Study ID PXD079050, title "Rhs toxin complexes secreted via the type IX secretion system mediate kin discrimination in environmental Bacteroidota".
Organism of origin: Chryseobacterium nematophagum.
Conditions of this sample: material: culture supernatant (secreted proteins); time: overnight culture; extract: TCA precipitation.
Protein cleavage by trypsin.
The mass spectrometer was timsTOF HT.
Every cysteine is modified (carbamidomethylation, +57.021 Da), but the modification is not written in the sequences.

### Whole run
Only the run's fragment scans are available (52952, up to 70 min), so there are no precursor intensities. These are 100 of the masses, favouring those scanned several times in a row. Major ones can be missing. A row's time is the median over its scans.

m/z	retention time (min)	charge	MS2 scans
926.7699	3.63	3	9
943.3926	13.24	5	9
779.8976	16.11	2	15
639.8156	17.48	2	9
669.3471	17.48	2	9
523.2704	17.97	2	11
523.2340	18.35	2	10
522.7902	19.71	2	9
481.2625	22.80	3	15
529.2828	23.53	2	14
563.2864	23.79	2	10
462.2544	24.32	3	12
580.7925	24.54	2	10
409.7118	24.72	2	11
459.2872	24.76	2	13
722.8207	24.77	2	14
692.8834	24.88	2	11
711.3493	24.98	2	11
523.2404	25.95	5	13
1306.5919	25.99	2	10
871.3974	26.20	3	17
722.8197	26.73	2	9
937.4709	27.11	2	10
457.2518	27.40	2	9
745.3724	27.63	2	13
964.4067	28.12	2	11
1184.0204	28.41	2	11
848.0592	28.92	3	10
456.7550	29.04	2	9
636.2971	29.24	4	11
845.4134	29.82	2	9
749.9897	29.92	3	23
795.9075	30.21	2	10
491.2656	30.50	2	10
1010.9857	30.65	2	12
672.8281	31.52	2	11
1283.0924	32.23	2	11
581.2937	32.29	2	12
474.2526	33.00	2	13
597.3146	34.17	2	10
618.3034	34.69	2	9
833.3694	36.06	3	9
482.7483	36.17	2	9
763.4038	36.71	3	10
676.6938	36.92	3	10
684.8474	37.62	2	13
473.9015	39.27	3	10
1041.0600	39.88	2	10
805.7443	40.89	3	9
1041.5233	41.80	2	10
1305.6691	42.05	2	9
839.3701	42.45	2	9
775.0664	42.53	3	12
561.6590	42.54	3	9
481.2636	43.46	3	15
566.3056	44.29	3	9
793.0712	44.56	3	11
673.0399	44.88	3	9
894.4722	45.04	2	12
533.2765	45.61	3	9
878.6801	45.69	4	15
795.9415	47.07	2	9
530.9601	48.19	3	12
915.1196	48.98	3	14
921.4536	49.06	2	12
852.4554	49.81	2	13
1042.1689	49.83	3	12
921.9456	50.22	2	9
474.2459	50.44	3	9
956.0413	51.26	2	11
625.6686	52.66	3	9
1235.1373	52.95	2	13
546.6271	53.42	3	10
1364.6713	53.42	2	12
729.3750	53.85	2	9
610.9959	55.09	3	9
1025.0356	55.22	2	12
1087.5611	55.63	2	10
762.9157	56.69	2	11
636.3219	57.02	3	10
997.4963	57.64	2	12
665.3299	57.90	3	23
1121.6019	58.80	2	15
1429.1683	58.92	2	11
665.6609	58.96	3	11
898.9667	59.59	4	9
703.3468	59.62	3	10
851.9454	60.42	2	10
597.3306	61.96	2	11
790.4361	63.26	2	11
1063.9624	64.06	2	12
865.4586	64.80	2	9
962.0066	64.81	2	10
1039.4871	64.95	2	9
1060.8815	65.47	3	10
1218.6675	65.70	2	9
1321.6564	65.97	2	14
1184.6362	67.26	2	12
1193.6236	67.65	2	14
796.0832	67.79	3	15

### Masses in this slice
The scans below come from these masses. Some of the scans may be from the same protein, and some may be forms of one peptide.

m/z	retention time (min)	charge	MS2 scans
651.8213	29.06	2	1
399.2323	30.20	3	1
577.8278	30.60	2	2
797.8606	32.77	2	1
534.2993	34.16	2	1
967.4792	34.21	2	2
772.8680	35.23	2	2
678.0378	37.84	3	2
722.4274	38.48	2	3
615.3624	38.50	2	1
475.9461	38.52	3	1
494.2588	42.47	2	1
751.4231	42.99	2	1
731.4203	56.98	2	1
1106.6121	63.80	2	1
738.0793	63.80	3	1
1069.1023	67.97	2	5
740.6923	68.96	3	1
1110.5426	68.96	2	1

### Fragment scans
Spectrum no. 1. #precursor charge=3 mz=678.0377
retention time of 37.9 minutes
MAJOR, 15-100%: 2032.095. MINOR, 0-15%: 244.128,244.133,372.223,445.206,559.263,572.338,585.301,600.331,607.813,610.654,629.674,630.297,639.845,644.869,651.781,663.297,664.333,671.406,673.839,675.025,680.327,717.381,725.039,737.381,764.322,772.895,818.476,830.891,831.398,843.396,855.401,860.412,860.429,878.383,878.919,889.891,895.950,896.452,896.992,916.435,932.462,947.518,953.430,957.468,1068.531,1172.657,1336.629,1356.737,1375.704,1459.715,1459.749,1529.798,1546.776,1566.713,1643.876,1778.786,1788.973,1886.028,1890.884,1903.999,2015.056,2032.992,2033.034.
First choice: KLNFNENPKEFVSIKPQ
Est. probability: 99%
Fragment annotation: [(244.128, "y2+"), (372.223, "y3+"), (572.338, "y5+"), (607.813, "b10++"), (671.406, "y6+"), (818.476, "y7+"), (843.396, "b7-NH3+"), (860.429, "b7+"), (895.950, "y15++"), (896.452, "y15++ isotope"), (947.518, "y8+"), (957.468, "b8+"), (1068.531, "b9-NH3+"), (1172.657, "y10+"), (1529.798, "y13+"), (1788.973, "b15+"), (1886.028, "b16+"), (1903.999, "y16+"), (2032.095, "parent+")]

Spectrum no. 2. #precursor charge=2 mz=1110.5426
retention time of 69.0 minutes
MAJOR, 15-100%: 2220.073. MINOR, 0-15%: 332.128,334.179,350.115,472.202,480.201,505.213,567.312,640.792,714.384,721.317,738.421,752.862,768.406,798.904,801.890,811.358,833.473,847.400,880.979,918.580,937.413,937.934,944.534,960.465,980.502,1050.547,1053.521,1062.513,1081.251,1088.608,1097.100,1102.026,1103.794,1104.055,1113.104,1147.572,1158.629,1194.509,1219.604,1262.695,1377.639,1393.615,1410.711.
First choice: DFSFIAEDHMSLIFGYLSK
Est. probability: 90%
Fragment annotation: [(332.128, "b3-H2O+"), (567.312, "y5+"), (714.384, "y6+"), (937.413, "b16++"), (1102.026, "parent-NH3++"), (1158.629, "y10+"), (1393.615, "b12+"), (1410.711, "y12+"), (2220.073, "parent+")]

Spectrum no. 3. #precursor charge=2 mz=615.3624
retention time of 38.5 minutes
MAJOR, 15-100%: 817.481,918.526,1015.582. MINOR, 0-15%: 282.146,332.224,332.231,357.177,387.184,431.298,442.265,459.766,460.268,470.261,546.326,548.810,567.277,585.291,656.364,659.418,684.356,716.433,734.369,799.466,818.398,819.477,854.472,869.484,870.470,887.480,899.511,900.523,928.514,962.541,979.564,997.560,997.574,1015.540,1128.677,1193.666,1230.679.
First choice: TLPTTGIDVGKK
Est. probability: 99%
Fragment annotation: [(332.231, "y3+"), (357.177, "PTTG internal"), (431.298, "y4+"), (459.766, "y9++"), (470.261, "PTTGI internal"), (546.326, "y5+"), (585.291, "PTTGID internal"), (659.418, "y6+"), (716.433, "y7+"), (799.466, "y8-H2O+"), (817.481, "y8+"), (900.523, "y9-H2O+"), (918.526, "y9+"), (997.574, "y10-H2O+"), (1015.582, "y10+"), (1128.677, "y11+")]

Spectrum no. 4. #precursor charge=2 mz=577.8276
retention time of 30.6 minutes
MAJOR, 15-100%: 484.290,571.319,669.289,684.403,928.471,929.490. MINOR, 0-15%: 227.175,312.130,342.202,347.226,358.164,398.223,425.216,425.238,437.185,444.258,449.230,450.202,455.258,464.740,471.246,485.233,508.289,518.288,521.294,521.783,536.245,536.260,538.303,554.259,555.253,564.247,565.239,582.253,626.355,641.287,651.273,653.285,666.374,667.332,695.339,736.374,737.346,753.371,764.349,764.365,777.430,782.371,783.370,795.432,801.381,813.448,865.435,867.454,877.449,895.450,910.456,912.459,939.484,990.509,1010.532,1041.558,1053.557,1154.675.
First choice: IIDELSHSIK
Est. probability: 99%
Fragment annotation: [(227.175, "b2+"), (312.130, "SHS internal"), (342.202, "b3+"), (347.226, "y3+"), (398.223, "y7-H2O++"), (425.216, "LSHS internal"), (464.740, "y8++"), (471.246, "b4+"), (484.290, "y4+"), (571.319, "y5+"), (684.403, "y6+"), (795.432, "y7-H2O+"), (813.448, "y7+"), (867.454, "a8+"), (877.449, "b8-H2O+"), (895.450, "b8+"), (910.456, "y8-H2O+"), (928.471, "y8+"), (1041.558, "y9+")]

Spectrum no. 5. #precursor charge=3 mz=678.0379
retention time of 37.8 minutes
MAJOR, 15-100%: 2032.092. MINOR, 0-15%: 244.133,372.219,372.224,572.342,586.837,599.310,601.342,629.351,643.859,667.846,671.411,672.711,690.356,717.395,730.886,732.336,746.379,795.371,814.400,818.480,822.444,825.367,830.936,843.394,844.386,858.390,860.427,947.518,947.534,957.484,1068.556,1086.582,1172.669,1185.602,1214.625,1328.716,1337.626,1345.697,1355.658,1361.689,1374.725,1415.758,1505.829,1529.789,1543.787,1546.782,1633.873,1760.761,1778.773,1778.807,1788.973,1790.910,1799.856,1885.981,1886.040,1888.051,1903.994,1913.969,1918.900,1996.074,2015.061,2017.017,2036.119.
Same precursor as scan 1 and at about the same time. The peaks in common include that scan's y3+, y5+, y6+, y7+, y8+, y10+, y13+ and y16+.
First choice: KLNFNENPKEFVSIKPQ
Est. probability: 99%
Fragment annotation: [(244.133, "y2+"), (372.224, "y3+"), (572.342, "y5+"), (586.837, "y10++"), (643.859, "y11++"), (671.411, "y6+"), (730.886, "b12++"), (746.379, "b6+"), (818.480, "y7+"), (830.936, "b14++"), (843.394, "b7-NH3+"), (860.427, "b7+"), (947.518, "y8+"), (957.484, "b8+"), (1068.556, "b9-NH3+"), (1172.669, "y10+"), (1214.625, "b10+"), (1361.689, "b11+"), (1415.758, "y12+"), (1529.789, "y13+"), (1788.973, "b15+"), (1790.910, "y15+"), (1885.981, "y16-H2O+"), (1886.040, "b16+"), (1903.994, "y16+"), (2032.092, "parent+")]

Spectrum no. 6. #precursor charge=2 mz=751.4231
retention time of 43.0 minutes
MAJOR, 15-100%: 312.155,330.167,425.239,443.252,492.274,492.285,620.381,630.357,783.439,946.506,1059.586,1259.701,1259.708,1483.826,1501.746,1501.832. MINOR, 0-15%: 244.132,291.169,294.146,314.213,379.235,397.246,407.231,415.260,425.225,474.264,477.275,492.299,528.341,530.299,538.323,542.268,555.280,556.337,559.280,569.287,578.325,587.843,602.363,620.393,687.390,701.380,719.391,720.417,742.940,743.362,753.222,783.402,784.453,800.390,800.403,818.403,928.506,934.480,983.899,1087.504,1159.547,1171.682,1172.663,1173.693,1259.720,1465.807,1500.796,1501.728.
First choice: EISIIYYKPTFK
Est. probability: 99%
Fragment annotation: [(312.155, "b3-H2O+"), (330.167, "b3+"), (425.239, "b4-H2O+"), (443.252, "b4+"), (474.264, "y4-H2O+"), (477.275, "SIIY internal"), (492.285, "y4+"), (528.341, "a5+"), (530.299, "y8++"), (538.323, "b5-H2O+"), (556.337, "b5+"), (578.325, "y9-NH3++"), (602.363, "y5-H2O+"), (620.381, "y5+"), (630.357, "y10++"), (701.380, "b6-H2O+"), (719.391, "b6+"), (783.439, "y6+"), (928.506, "y7-H2O+"), (946.506, "y7+"), (1059.586, "y8+"), (1172.663, "y9+"), (1259.701, "y10+"), (1501.832, "parent+")]

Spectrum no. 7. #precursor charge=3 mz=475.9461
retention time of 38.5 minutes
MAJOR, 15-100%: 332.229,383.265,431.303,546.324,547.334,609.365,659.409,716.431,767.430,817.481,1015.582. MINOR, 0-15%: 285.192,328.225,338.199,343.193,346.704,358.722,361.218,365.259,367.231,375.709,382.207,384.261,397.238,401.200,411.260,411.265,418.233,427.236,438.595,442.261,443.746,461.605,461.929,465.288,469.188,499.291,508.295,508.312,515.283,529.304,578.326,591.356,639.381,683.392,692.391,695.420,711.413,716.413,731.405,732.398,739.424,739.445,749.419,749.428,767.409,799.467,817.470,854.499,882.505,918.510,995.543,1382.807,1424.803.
First choice: T(-h2o)LTLPTTGIDVGKK
Est. probability: 45%
Alternative assignments: TLT(-h2o)LPTTGIDVGKK (prob. 40%); none of these (prob. 15%)
Fragment annotation for the leading candidate: [(285.192, "VGK internal"), (328.225, "LTL internal"), (332.229, "y3+"), (358.722, "y7++"), (383.265, "a4+"), (411.260, "b4+"), (431.303, "y4+"), (499.291, "y10-H2O++"), (508.295, "y10++"), (508.312, "b5+"), (529.304, "y5-NH3+"), (546.324, "y5+"), (591.356, "b6-H2O+"), (609.365, "b6+"), (659.409, "y6+"), (692.391, "b7-H2O+"), (716.431, "y7+"), (749.419, "b8-H2O+"), (767.430, "b8+"), (799.467, "y8-H2O+"), (817.481, "y8+"), (918.510, "y9+"), (995.543, "b10+"), (1015.582, "y10+")]

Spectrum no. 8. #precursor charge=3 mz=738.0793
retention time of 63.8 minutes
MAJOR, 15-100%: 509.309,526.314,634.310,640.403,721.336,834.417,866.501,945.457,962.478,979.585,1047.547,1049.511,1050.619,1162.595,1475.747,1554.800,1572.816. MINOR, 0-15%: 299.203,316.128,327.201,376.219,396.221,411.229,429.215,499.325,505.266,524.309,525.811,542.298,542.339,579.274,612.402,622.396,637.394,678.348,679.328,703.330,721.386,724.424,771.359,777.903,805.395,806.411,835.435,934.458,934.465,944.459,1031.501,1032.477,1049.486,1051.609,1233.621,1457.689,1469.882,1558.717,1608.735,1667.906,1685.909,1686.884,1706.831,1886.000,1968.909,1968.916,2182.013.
First choice: VGGISILPELALSQLSEEQTK
Est. probability: 99%
Fragment annotation: [(327.201, "b4+"), (376.219, "y3+"), (396.221, "b5-H2O+"), (505.266, "y4+"), (509.309, "b6-H2O+"), (524.309, "PELAL internal"), (622.396, "b7-H2O+"), (634.310, "y5+"), (640.403, "b7+"), (703.330, "y6-H2O+"), (721.336, "y6+"), (777.903, "y14-H2O++"), (834.417, "y7+"), (866.501, "b9+"), (944.459, "y8-H2O+"), (945.457, "y8-NH3+"), (962.478, "y8+"), (979.585, "b10+"), (1031.501, "y9-H2O+"), (1032.477, "y9-NH3+"), (1049.511, "y9+"), (1050.619, "b11+"), (1162.595, "y10+"), (1233.621, "y11+"), (1475.747, "y13+"), (1554.800, "y14-H2O+"), (1572.816, "y14+"), (1667.906, "y15-H2O+"), (1685.909, "y15+"), (1886.000, "y17+")]
Likely co-fragmented peptide: WELLQQVDTSTR [z=2] - b2+ 316.128, b3+ 429.215, b4+ 542.298, y5+ 579.274, y8+ 934.458, y9+ 1047.547

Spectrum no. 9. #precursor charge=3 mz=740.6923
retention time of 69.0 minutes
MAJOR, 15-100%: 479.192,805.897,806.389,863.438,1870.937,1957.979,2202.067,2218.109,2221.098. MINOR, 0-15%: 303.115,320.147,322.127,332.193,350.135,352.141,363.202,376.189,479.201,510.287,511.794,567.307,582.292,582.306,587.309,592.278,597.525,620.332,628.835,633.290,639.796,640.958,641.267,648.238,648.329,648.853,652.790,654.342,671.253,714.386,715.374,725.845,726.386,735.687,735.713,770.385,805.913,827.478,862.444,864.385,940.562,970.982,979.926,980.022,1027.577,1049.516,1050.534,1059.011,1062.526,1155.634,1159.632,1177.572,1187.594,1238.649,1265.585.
First choice: DFSFIAEDHMSLIFGYLSK
Est. probability: 99%
Fragment annotation: [(350.135, "b3+"), (479.192, "b4-H2O+"), (510.287, "y4+"), (567.307, "y5+"), (592.278, "b5-H2O+"), (714.386, "y6+"), (770.385, "y13++"), (805.897, "y14++"), (827.478, "y7+"), (862.444, "y15++"), (940.562, "y8+"), (970.982, "y17-NH3++"), (1027.577, "y9+"), (1870.937, "y16+"), (1957.979, "y17+")]

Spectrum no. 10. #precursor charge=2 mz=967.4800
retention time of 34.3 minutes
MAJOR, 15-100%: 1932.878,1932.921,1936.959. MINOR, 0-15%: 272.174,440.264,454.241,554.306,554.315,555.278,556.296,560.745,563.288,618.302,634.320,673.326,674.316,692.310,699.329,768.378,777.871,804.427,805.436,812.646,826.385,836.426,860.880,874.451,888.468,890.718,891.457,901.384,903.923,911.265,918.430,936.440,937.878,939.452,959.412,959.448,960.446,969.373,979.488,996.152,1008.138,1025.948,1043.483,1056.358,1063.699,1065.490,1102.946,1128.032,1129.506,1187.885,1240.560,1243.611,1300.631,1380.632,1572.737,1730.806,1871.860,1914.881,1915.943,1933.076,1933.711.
First choice: VYVSNAGLSN(deam)M(ox)NINPAPR
Est. probability: 55%
Alternative assignments: VYVSNAGLSNM(ox)N(deam)INPAPR (prob. 45%)
Fragment annotation for the leading candidate: [(272.174, "y2+"), (440.264, "y4+"), (554.306, "y5+"), (563.288, "b5+"), (634.320, "b6+"), (673.326, "b7-H2O+"), (674.316, "b7-NH3+"), (777.871, "y15-H2O++"), (804.427, "b8+"), (836.426, "y16++"), (891.457, "b9+"), (1043.483, "y9+"), (1243.611, "y11+"), (1300.631, "y12+"), (1380.632, "b13+"), (1572.737, "y15+")]

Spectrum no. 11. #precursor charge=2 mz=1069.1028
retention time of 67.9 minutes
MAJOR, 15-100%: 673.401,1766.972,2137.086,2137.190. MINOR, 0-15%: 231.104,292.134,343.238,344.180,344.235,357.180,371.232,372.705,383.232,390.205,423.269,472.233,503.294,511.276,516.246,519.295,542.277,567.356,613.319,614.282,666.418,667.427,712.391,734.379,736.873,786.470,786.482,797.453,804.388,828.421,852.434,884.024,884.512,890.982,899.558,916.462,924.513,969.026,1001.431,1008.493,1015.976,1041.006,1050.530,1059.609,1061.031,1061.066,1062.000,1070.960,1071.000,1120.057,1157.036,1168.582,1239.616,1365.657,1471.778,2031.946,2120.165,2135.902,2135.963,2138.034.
First choice: ISGLPVVDDDNLLIGIITNR
Est. probability: 90%
Fragment annotation: [(371.232, "b4+"), (390.205, "y3+"), (503.294, "y4+"), (567.356, "b6+"), (666.418, "b7+"), (673.401, "y6+"), (786.482, "y7+"), (899.558, "y8+"), (969.026, "y18++"), (1471.778, "y13+"), (1766.972, "y16+"), (2137.190, "parent+")]

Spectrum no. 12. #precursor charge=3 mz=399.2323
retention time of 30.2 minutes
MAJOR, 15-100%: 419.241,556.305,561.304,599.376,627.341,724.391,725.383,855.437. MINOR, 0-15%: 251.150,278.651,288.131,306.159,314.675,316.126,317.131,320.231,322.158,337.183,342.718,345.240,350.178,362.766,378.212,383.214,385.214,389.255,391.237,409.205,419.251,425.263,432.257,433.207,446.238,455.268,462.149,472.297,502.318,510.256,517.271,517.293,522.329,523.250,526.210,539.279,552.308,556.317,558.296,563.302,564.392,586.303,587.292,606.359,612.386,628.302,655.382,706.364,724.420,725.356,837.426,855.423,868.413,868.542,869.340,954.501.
First choice: KIVMPAHLMR
Est. probability: 99%
Fragment annotation: [(251.150, "HL internal"), (278.651, "y4++"), (306.159, "y2+"), (419.241, "y3+"), (455.268, "b4-NH3+"), (472.297, "b4+"), (539.279, "y4-NH3+"), (556.305, "y4+"), (627.341, "y5+"), (724.391, "y6+"), (855.437, "y7+"), (954.501, "y8+")]

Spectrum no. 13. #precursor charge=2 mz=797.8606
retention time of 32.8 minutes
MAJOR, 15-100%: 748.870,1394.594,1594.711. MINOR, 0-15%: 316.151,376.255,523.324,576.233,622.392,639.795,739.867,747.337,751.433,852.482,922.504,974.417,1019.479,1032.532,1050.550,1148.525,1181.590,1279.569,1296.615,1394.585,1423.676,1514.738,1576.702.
First choice: LSDMQYITFNFTD
Est. probability: 90%
Fragment annotation: [(316.151, "b3+"), (1148.525, "y9+"), (1279.569, "y10+"), (1394.594, "y11+"), (1594.711, "parent+")]

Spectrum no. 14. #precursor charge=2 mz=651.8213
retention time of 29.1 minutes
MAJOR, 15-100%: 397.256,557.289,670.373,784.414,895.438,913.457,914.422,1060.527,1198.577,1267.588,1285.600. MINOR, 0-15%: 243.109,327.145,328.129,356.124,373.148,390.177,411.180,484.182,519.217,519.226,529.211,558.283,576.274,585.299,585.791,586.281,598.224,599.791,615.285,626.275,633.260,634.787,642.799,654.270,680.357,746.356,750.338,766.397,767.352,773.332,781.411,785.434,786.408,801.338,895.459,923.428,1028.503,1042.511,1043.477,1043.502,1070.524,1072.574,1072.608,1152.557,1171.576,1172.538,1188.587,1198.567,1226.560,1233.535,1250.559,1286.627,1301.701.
First choice: NQFENICHLK
Est. probability: 99%
Fragment annotation: [(243.109, "b2+"), (373.148, "b3-NH3+"), (390.177, "b3+"), (397.256, "y3+"), (411.180, "ICH internal"), (519.217, "b4+"), (557.289, "y4+"), (585.791, "y9-H2O++"), (586.281, "y9-NH3++"), (633.260, "b5+"), (670.373, "y5+"), (746.356, "b6+"), (784.414, "y6+"), (895.438, "y7-H2O+"), (913.457, "y7+"), (1042.511, "y8-H2O+"), (1043.502, "y8-NH3+"), (1060.527, "y8+"), (1188.587, "y9+")]

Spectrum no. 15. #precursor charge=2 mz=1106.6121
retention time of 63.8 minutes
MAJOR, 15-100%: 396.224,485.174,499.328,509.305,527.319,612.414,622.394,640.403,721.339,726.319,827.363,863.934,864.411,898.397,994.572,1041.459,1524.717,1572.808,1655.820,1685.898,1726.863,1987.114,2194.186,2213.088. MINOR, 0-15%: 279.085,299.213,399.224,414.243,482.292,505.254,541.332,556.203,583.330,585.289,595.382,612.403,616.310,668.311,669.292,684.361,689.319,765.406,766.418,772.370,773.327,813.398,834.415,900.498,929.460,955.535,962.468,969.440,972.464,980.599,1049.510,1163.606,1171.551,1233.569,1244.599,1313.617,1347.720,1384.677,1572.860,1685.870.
Same neutral mass as scan 8, at another charge and at about the same time. Shared peaks include scan 8's b7+, y4+, y6+, y7+, y8+, y9+, y14+ and y15+.
First choice: VGGISILPELALSQLSEEQTK
Est. probability: 90%
Fragment annotation: [(396.224, "b5-H2O+"), (414.243, "b5+"), (505.254, "y4+"), (509.305, "b6-H2O+"), (527.319, "b6+"), (612.403, "a7+"), (622.394, "b7-H2O+"), (640.403, "b7+"), (721.339, "y6+"), (834.415, "y7+"), (962.468, "y8+"), (1049.510, "y9+"), (1572.808, "y14+"), (1685.898, "y15+")]

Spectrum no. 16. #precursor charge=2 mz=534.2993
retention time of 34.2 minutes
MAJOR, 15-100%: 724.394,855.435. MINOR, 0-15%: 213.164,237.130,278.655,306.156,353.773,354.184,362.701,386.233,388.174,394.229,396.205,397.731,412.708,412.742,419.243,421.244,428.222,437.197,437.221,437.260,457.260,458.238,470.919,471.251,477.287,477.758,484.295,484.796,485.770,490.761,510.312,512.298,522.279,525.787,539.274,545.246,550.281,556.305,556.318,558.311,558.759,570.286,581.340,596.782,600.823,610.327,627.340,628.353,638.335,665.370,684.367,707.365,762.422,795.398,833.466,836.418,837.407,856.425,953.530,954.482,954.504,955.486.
Compared with scan 12, the neutral mass is about 128.09 Da lighter. Recurring here: scan 12's y2+, y3+, y4+, y4++, y5+, y6+, y7+ and y8+.
First choice: IVMPAHLMR
Est. probability: 99%
Fragment annotation: [(213.164, "b2+"), (278.655, "y4++"), (306.156, "y2+"), (354.184, "y6-NH3++"), (362.701, "y6++"), (419.243, "y3+"), (428.222, "y7++"), (437.197, "MPAH internal"), (477.758, "y8++"), (484.295, "a5+"), (512.298, "b5+"), (525.787, "parent-NH3++"), (539.274, "y4-NH3+"), (550.281, "PAHLM internal"), (556.305, "y4+"), (627.340, "y5+"), (707.365, "y6-NH3+"), (724.394, "y6+"), (855.435, "y7+"), (954.504, "y8+")]

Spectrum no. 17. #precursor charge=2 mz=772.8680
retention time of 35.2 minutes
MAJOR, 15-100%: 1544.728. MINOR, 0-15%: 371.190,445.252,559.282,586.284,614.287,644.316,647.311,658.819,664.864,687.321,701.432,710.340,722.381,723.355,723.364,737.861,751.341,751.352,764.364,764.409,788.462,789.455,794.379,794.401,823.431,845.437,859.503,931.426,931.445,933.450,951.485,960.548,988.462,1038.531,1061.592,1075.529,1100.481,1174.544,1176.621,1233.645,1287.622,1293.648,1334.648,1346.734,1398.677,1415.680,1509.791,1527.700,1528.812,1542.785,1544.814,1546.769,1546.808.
First choice: AGELWGHFSDAAQR
Est. probability: 99%
Fragment annotation: [(371.190, "b4+"), (445.252, "y4+"), (614.287, "b6+"), (644.316, "y11++"), (647.311, "y6+"), (723.355, "a7+"), (751.352, "b7+"), (794.379, "y7+"), (931.445, "y8+"), (988.462, "y9+"), (1100.481, "b10+"), (1174.544, "y10+"), (1287.622, "y11+"), (1544.728, "parent+")]
Likely co-fragmented peptide: AQLGDTTASTQLALR [z=2] - b6+ 586.284, y6+ 701.432, y7+ 788.462, y8+ 859.503, y9+ 960.548, y10+ 1061.592, y11+ 1176.621, y12+ 1233.645, y13+ 1346.734

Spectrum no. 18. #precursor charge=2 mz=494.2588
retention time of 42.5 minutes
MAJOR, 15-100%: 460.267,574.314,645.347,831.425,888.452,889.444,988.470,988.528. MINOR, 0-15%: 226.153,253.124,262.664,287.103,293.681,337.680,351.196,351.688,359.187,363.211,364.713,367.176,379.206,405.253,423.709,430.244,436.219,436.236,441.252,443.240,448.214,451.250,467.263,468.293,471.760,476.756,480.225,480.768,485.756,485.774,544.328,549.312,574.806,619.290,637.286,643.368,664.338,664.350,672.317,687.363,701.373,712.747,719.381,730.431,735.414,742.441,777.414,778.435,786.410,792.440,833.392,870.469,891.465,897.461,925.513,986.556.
First choice: VGWANWVR
Est. probability: 90%
Fragment annotation: [(436.219, "y7-NH3++"), (443.240, "y3-NH3+"), (460.267, "y3+"), (485.756, "parent-NH3++"), (574.314, "y4+"), (645.347, "y5+"), (831.425, "y6+"), (888.452, "y7+")]

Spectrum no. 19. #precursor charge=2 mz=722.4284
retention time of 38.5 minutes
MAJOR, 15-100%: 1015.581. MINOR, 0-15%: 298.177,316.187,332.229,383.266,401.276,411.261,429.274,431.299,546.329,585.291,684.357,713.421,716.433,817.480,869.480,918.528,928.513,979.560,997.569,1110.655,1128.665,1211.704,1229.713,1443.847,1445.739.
Compared with scan 3, this peptide measures about 214.13 Da heavier. Recurring here: that scan's y3+, y4+, y5+, y7+, y8+, y9+, y10+ and y11+.
First choice: TLTLPTTGIDVGKK
Est. probability: 99%
Fragment annotation: [(298.177, "b3-H2O+"), (316.187, "b3+"), (332.229, "y3+"), (401.276, "a4+"), (411.261, "b4-H2O+"), (429.274, "b4+"), (431.299, "y4+"), (546.329, "y5+"), (585.291, "PTTGID internal"), (713.421, "parent-H2O++"), (716.433, "y7+"), (817.480, "y8+"), (918.528, "y9+"), (997.569, "y10-H2O+"), (1015.581, "y10+"), (1110.655, "y11-H2O+"), (1128.665, "y11+"), (1211.704, "y12-H2O+"), (1229.713, "y12+"), (1443.847, "parent+")]

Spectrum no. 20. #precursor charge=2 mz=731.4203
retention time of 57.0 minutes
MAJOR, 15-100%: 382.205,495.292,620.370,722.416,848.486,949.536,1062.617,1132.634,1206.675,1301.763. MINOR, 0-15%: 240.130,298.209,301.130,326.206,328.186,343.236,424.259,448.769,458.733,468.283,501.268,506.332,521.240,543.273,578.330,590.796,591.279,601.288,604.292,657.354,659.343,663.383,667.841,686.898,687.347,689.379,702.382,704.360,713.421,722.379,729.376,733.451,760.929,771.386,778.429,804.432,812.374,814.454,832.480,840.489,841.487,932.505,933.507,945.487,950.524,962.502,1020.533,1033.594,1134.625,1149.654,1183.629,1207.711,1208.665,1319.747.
First choice: AAIGSITDLNFLVK
Est. probability: 99%
Fragment annotation: [(382.205, "b5-H2O+"), (495.292, "b6-H2O+"), (506.332, "y4+"), (620.370, "y5+"), (686.898, "y13-H2O++"), (722.416, "parent-H2O++"), (729.376, "b8+"), (733.451, "y6+"), (848.486, "y7+"), (932.505, "y8-NH3+"), (933.507, "y8-NH3+ isotope"), (949.536, "y8+"), (1062.617, "y9+"), (1132.634, "y10-NH3+"), (1149.654, "y10+"), (1206.675, "y11+"), (1301.763, "y12-H2O+"), (1319.747, "y12+")]

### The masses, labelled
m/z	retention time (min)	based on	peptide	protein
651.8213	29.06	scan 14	NQFENICHLK	LysR family transcriptional regulator (A0A3M7TE36)
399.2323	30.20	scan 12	KIVMPAHLMR	Acyl-ACP desaturase (A0A3M7LD52)
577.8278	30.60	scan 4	IIDELSHSIK	LysR family transcriptional regulator (A0A3M7TE36)
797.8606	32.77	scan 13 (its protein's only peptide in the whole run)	LSDMQYITFNFTD	YigZ family protein (A0A3M7TD13) (rests on one peptide)
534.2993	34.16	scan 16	IVMPAHLMR	Acyl-ACP desaturase (A0A3M7LD52)
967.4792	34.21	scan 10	VYVSNAGLSN(deam)M(ox)NINPAPR (site uncertain)	Uncharacterized protein (A0A3M7L999)
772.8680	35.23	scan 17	AGELWGHFSDAAQR	Acyl-ACP desaturase (A0A3M7LD52)
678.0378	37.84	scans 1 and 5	KLNFNENPKEFVSIKPQ	LysR family transcriptional regulator (A0A3M7TE36)
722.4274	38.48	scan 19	TLTLPTTGIDVGKK	Uncharacterized protein (A0A3M7L999)
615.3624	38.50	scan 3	TLPTTGIDVGKK	Uncharacterized protein (A0A3M7L999)
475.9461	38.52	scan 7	T(-h2o)LTLPTTGIDVGKK (site uncertain)	Uncharacterized protein (A0A3M7L999)
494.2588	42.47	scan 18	VGWANWVR	Acyl-ACP desaturase (A0A3M7LD52)
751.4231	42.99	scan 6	EISIIYYKPTFK	LysR family transcriptional regulator (A0A3M7TE36)
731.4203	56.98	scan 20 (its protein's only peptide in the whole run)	AAIGSITDLNFLVK	NAD-dependent epimerase/dehydratase family protein (A0A3M7L905) (rests on one peptide)
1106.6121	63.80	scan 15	VGGISILPELALSQLSEEQTK	LysR family transcriptional regulator (A0A3M7TE36)
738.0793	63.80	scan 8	VGGISILPELALSQLSEEQTK	LysR family transcriptional regulator (A0A3M7TE36)
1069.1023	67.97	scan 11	ISGLPVVDDDNLLIGIITNR	guaB
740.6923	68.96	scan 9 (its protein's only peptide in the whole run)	DFSFIAEDHMSLIFGYLSK	Aspartokinase (A0A3M7LBW8) (rests on one peptide)
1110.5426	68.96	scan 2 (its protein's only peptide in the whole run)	DFSFIAEDHMSLIFGYLSK	Aspartokinase (A0A3M7LBW8) (rests on one peptide)

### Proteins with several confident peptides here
- Scans 1, 4, 5, 6, 8, 14 and 15: 5 peptides of LysR family transcriptional regulator (D1631_04525, A0A3M7TE36). These scans cover residues 203-212, 238-258, 271-282, 285-294 and 300-316 of its 316 residues.
- Scans 3, 7, 10 and 19: 3 peptides of Uncharacterized protein (D1632_06705, A0A3M7L999). These scans cover residues 149-180 of its 209 residues.
- Scans 12, 16, 17 and 18: 4 peptides of Acyl-ACP desaturase (D1632_10045, A0A3M7LD52). These scans cover residues 98-105, 230-239 and 245-258 of its 325 residues.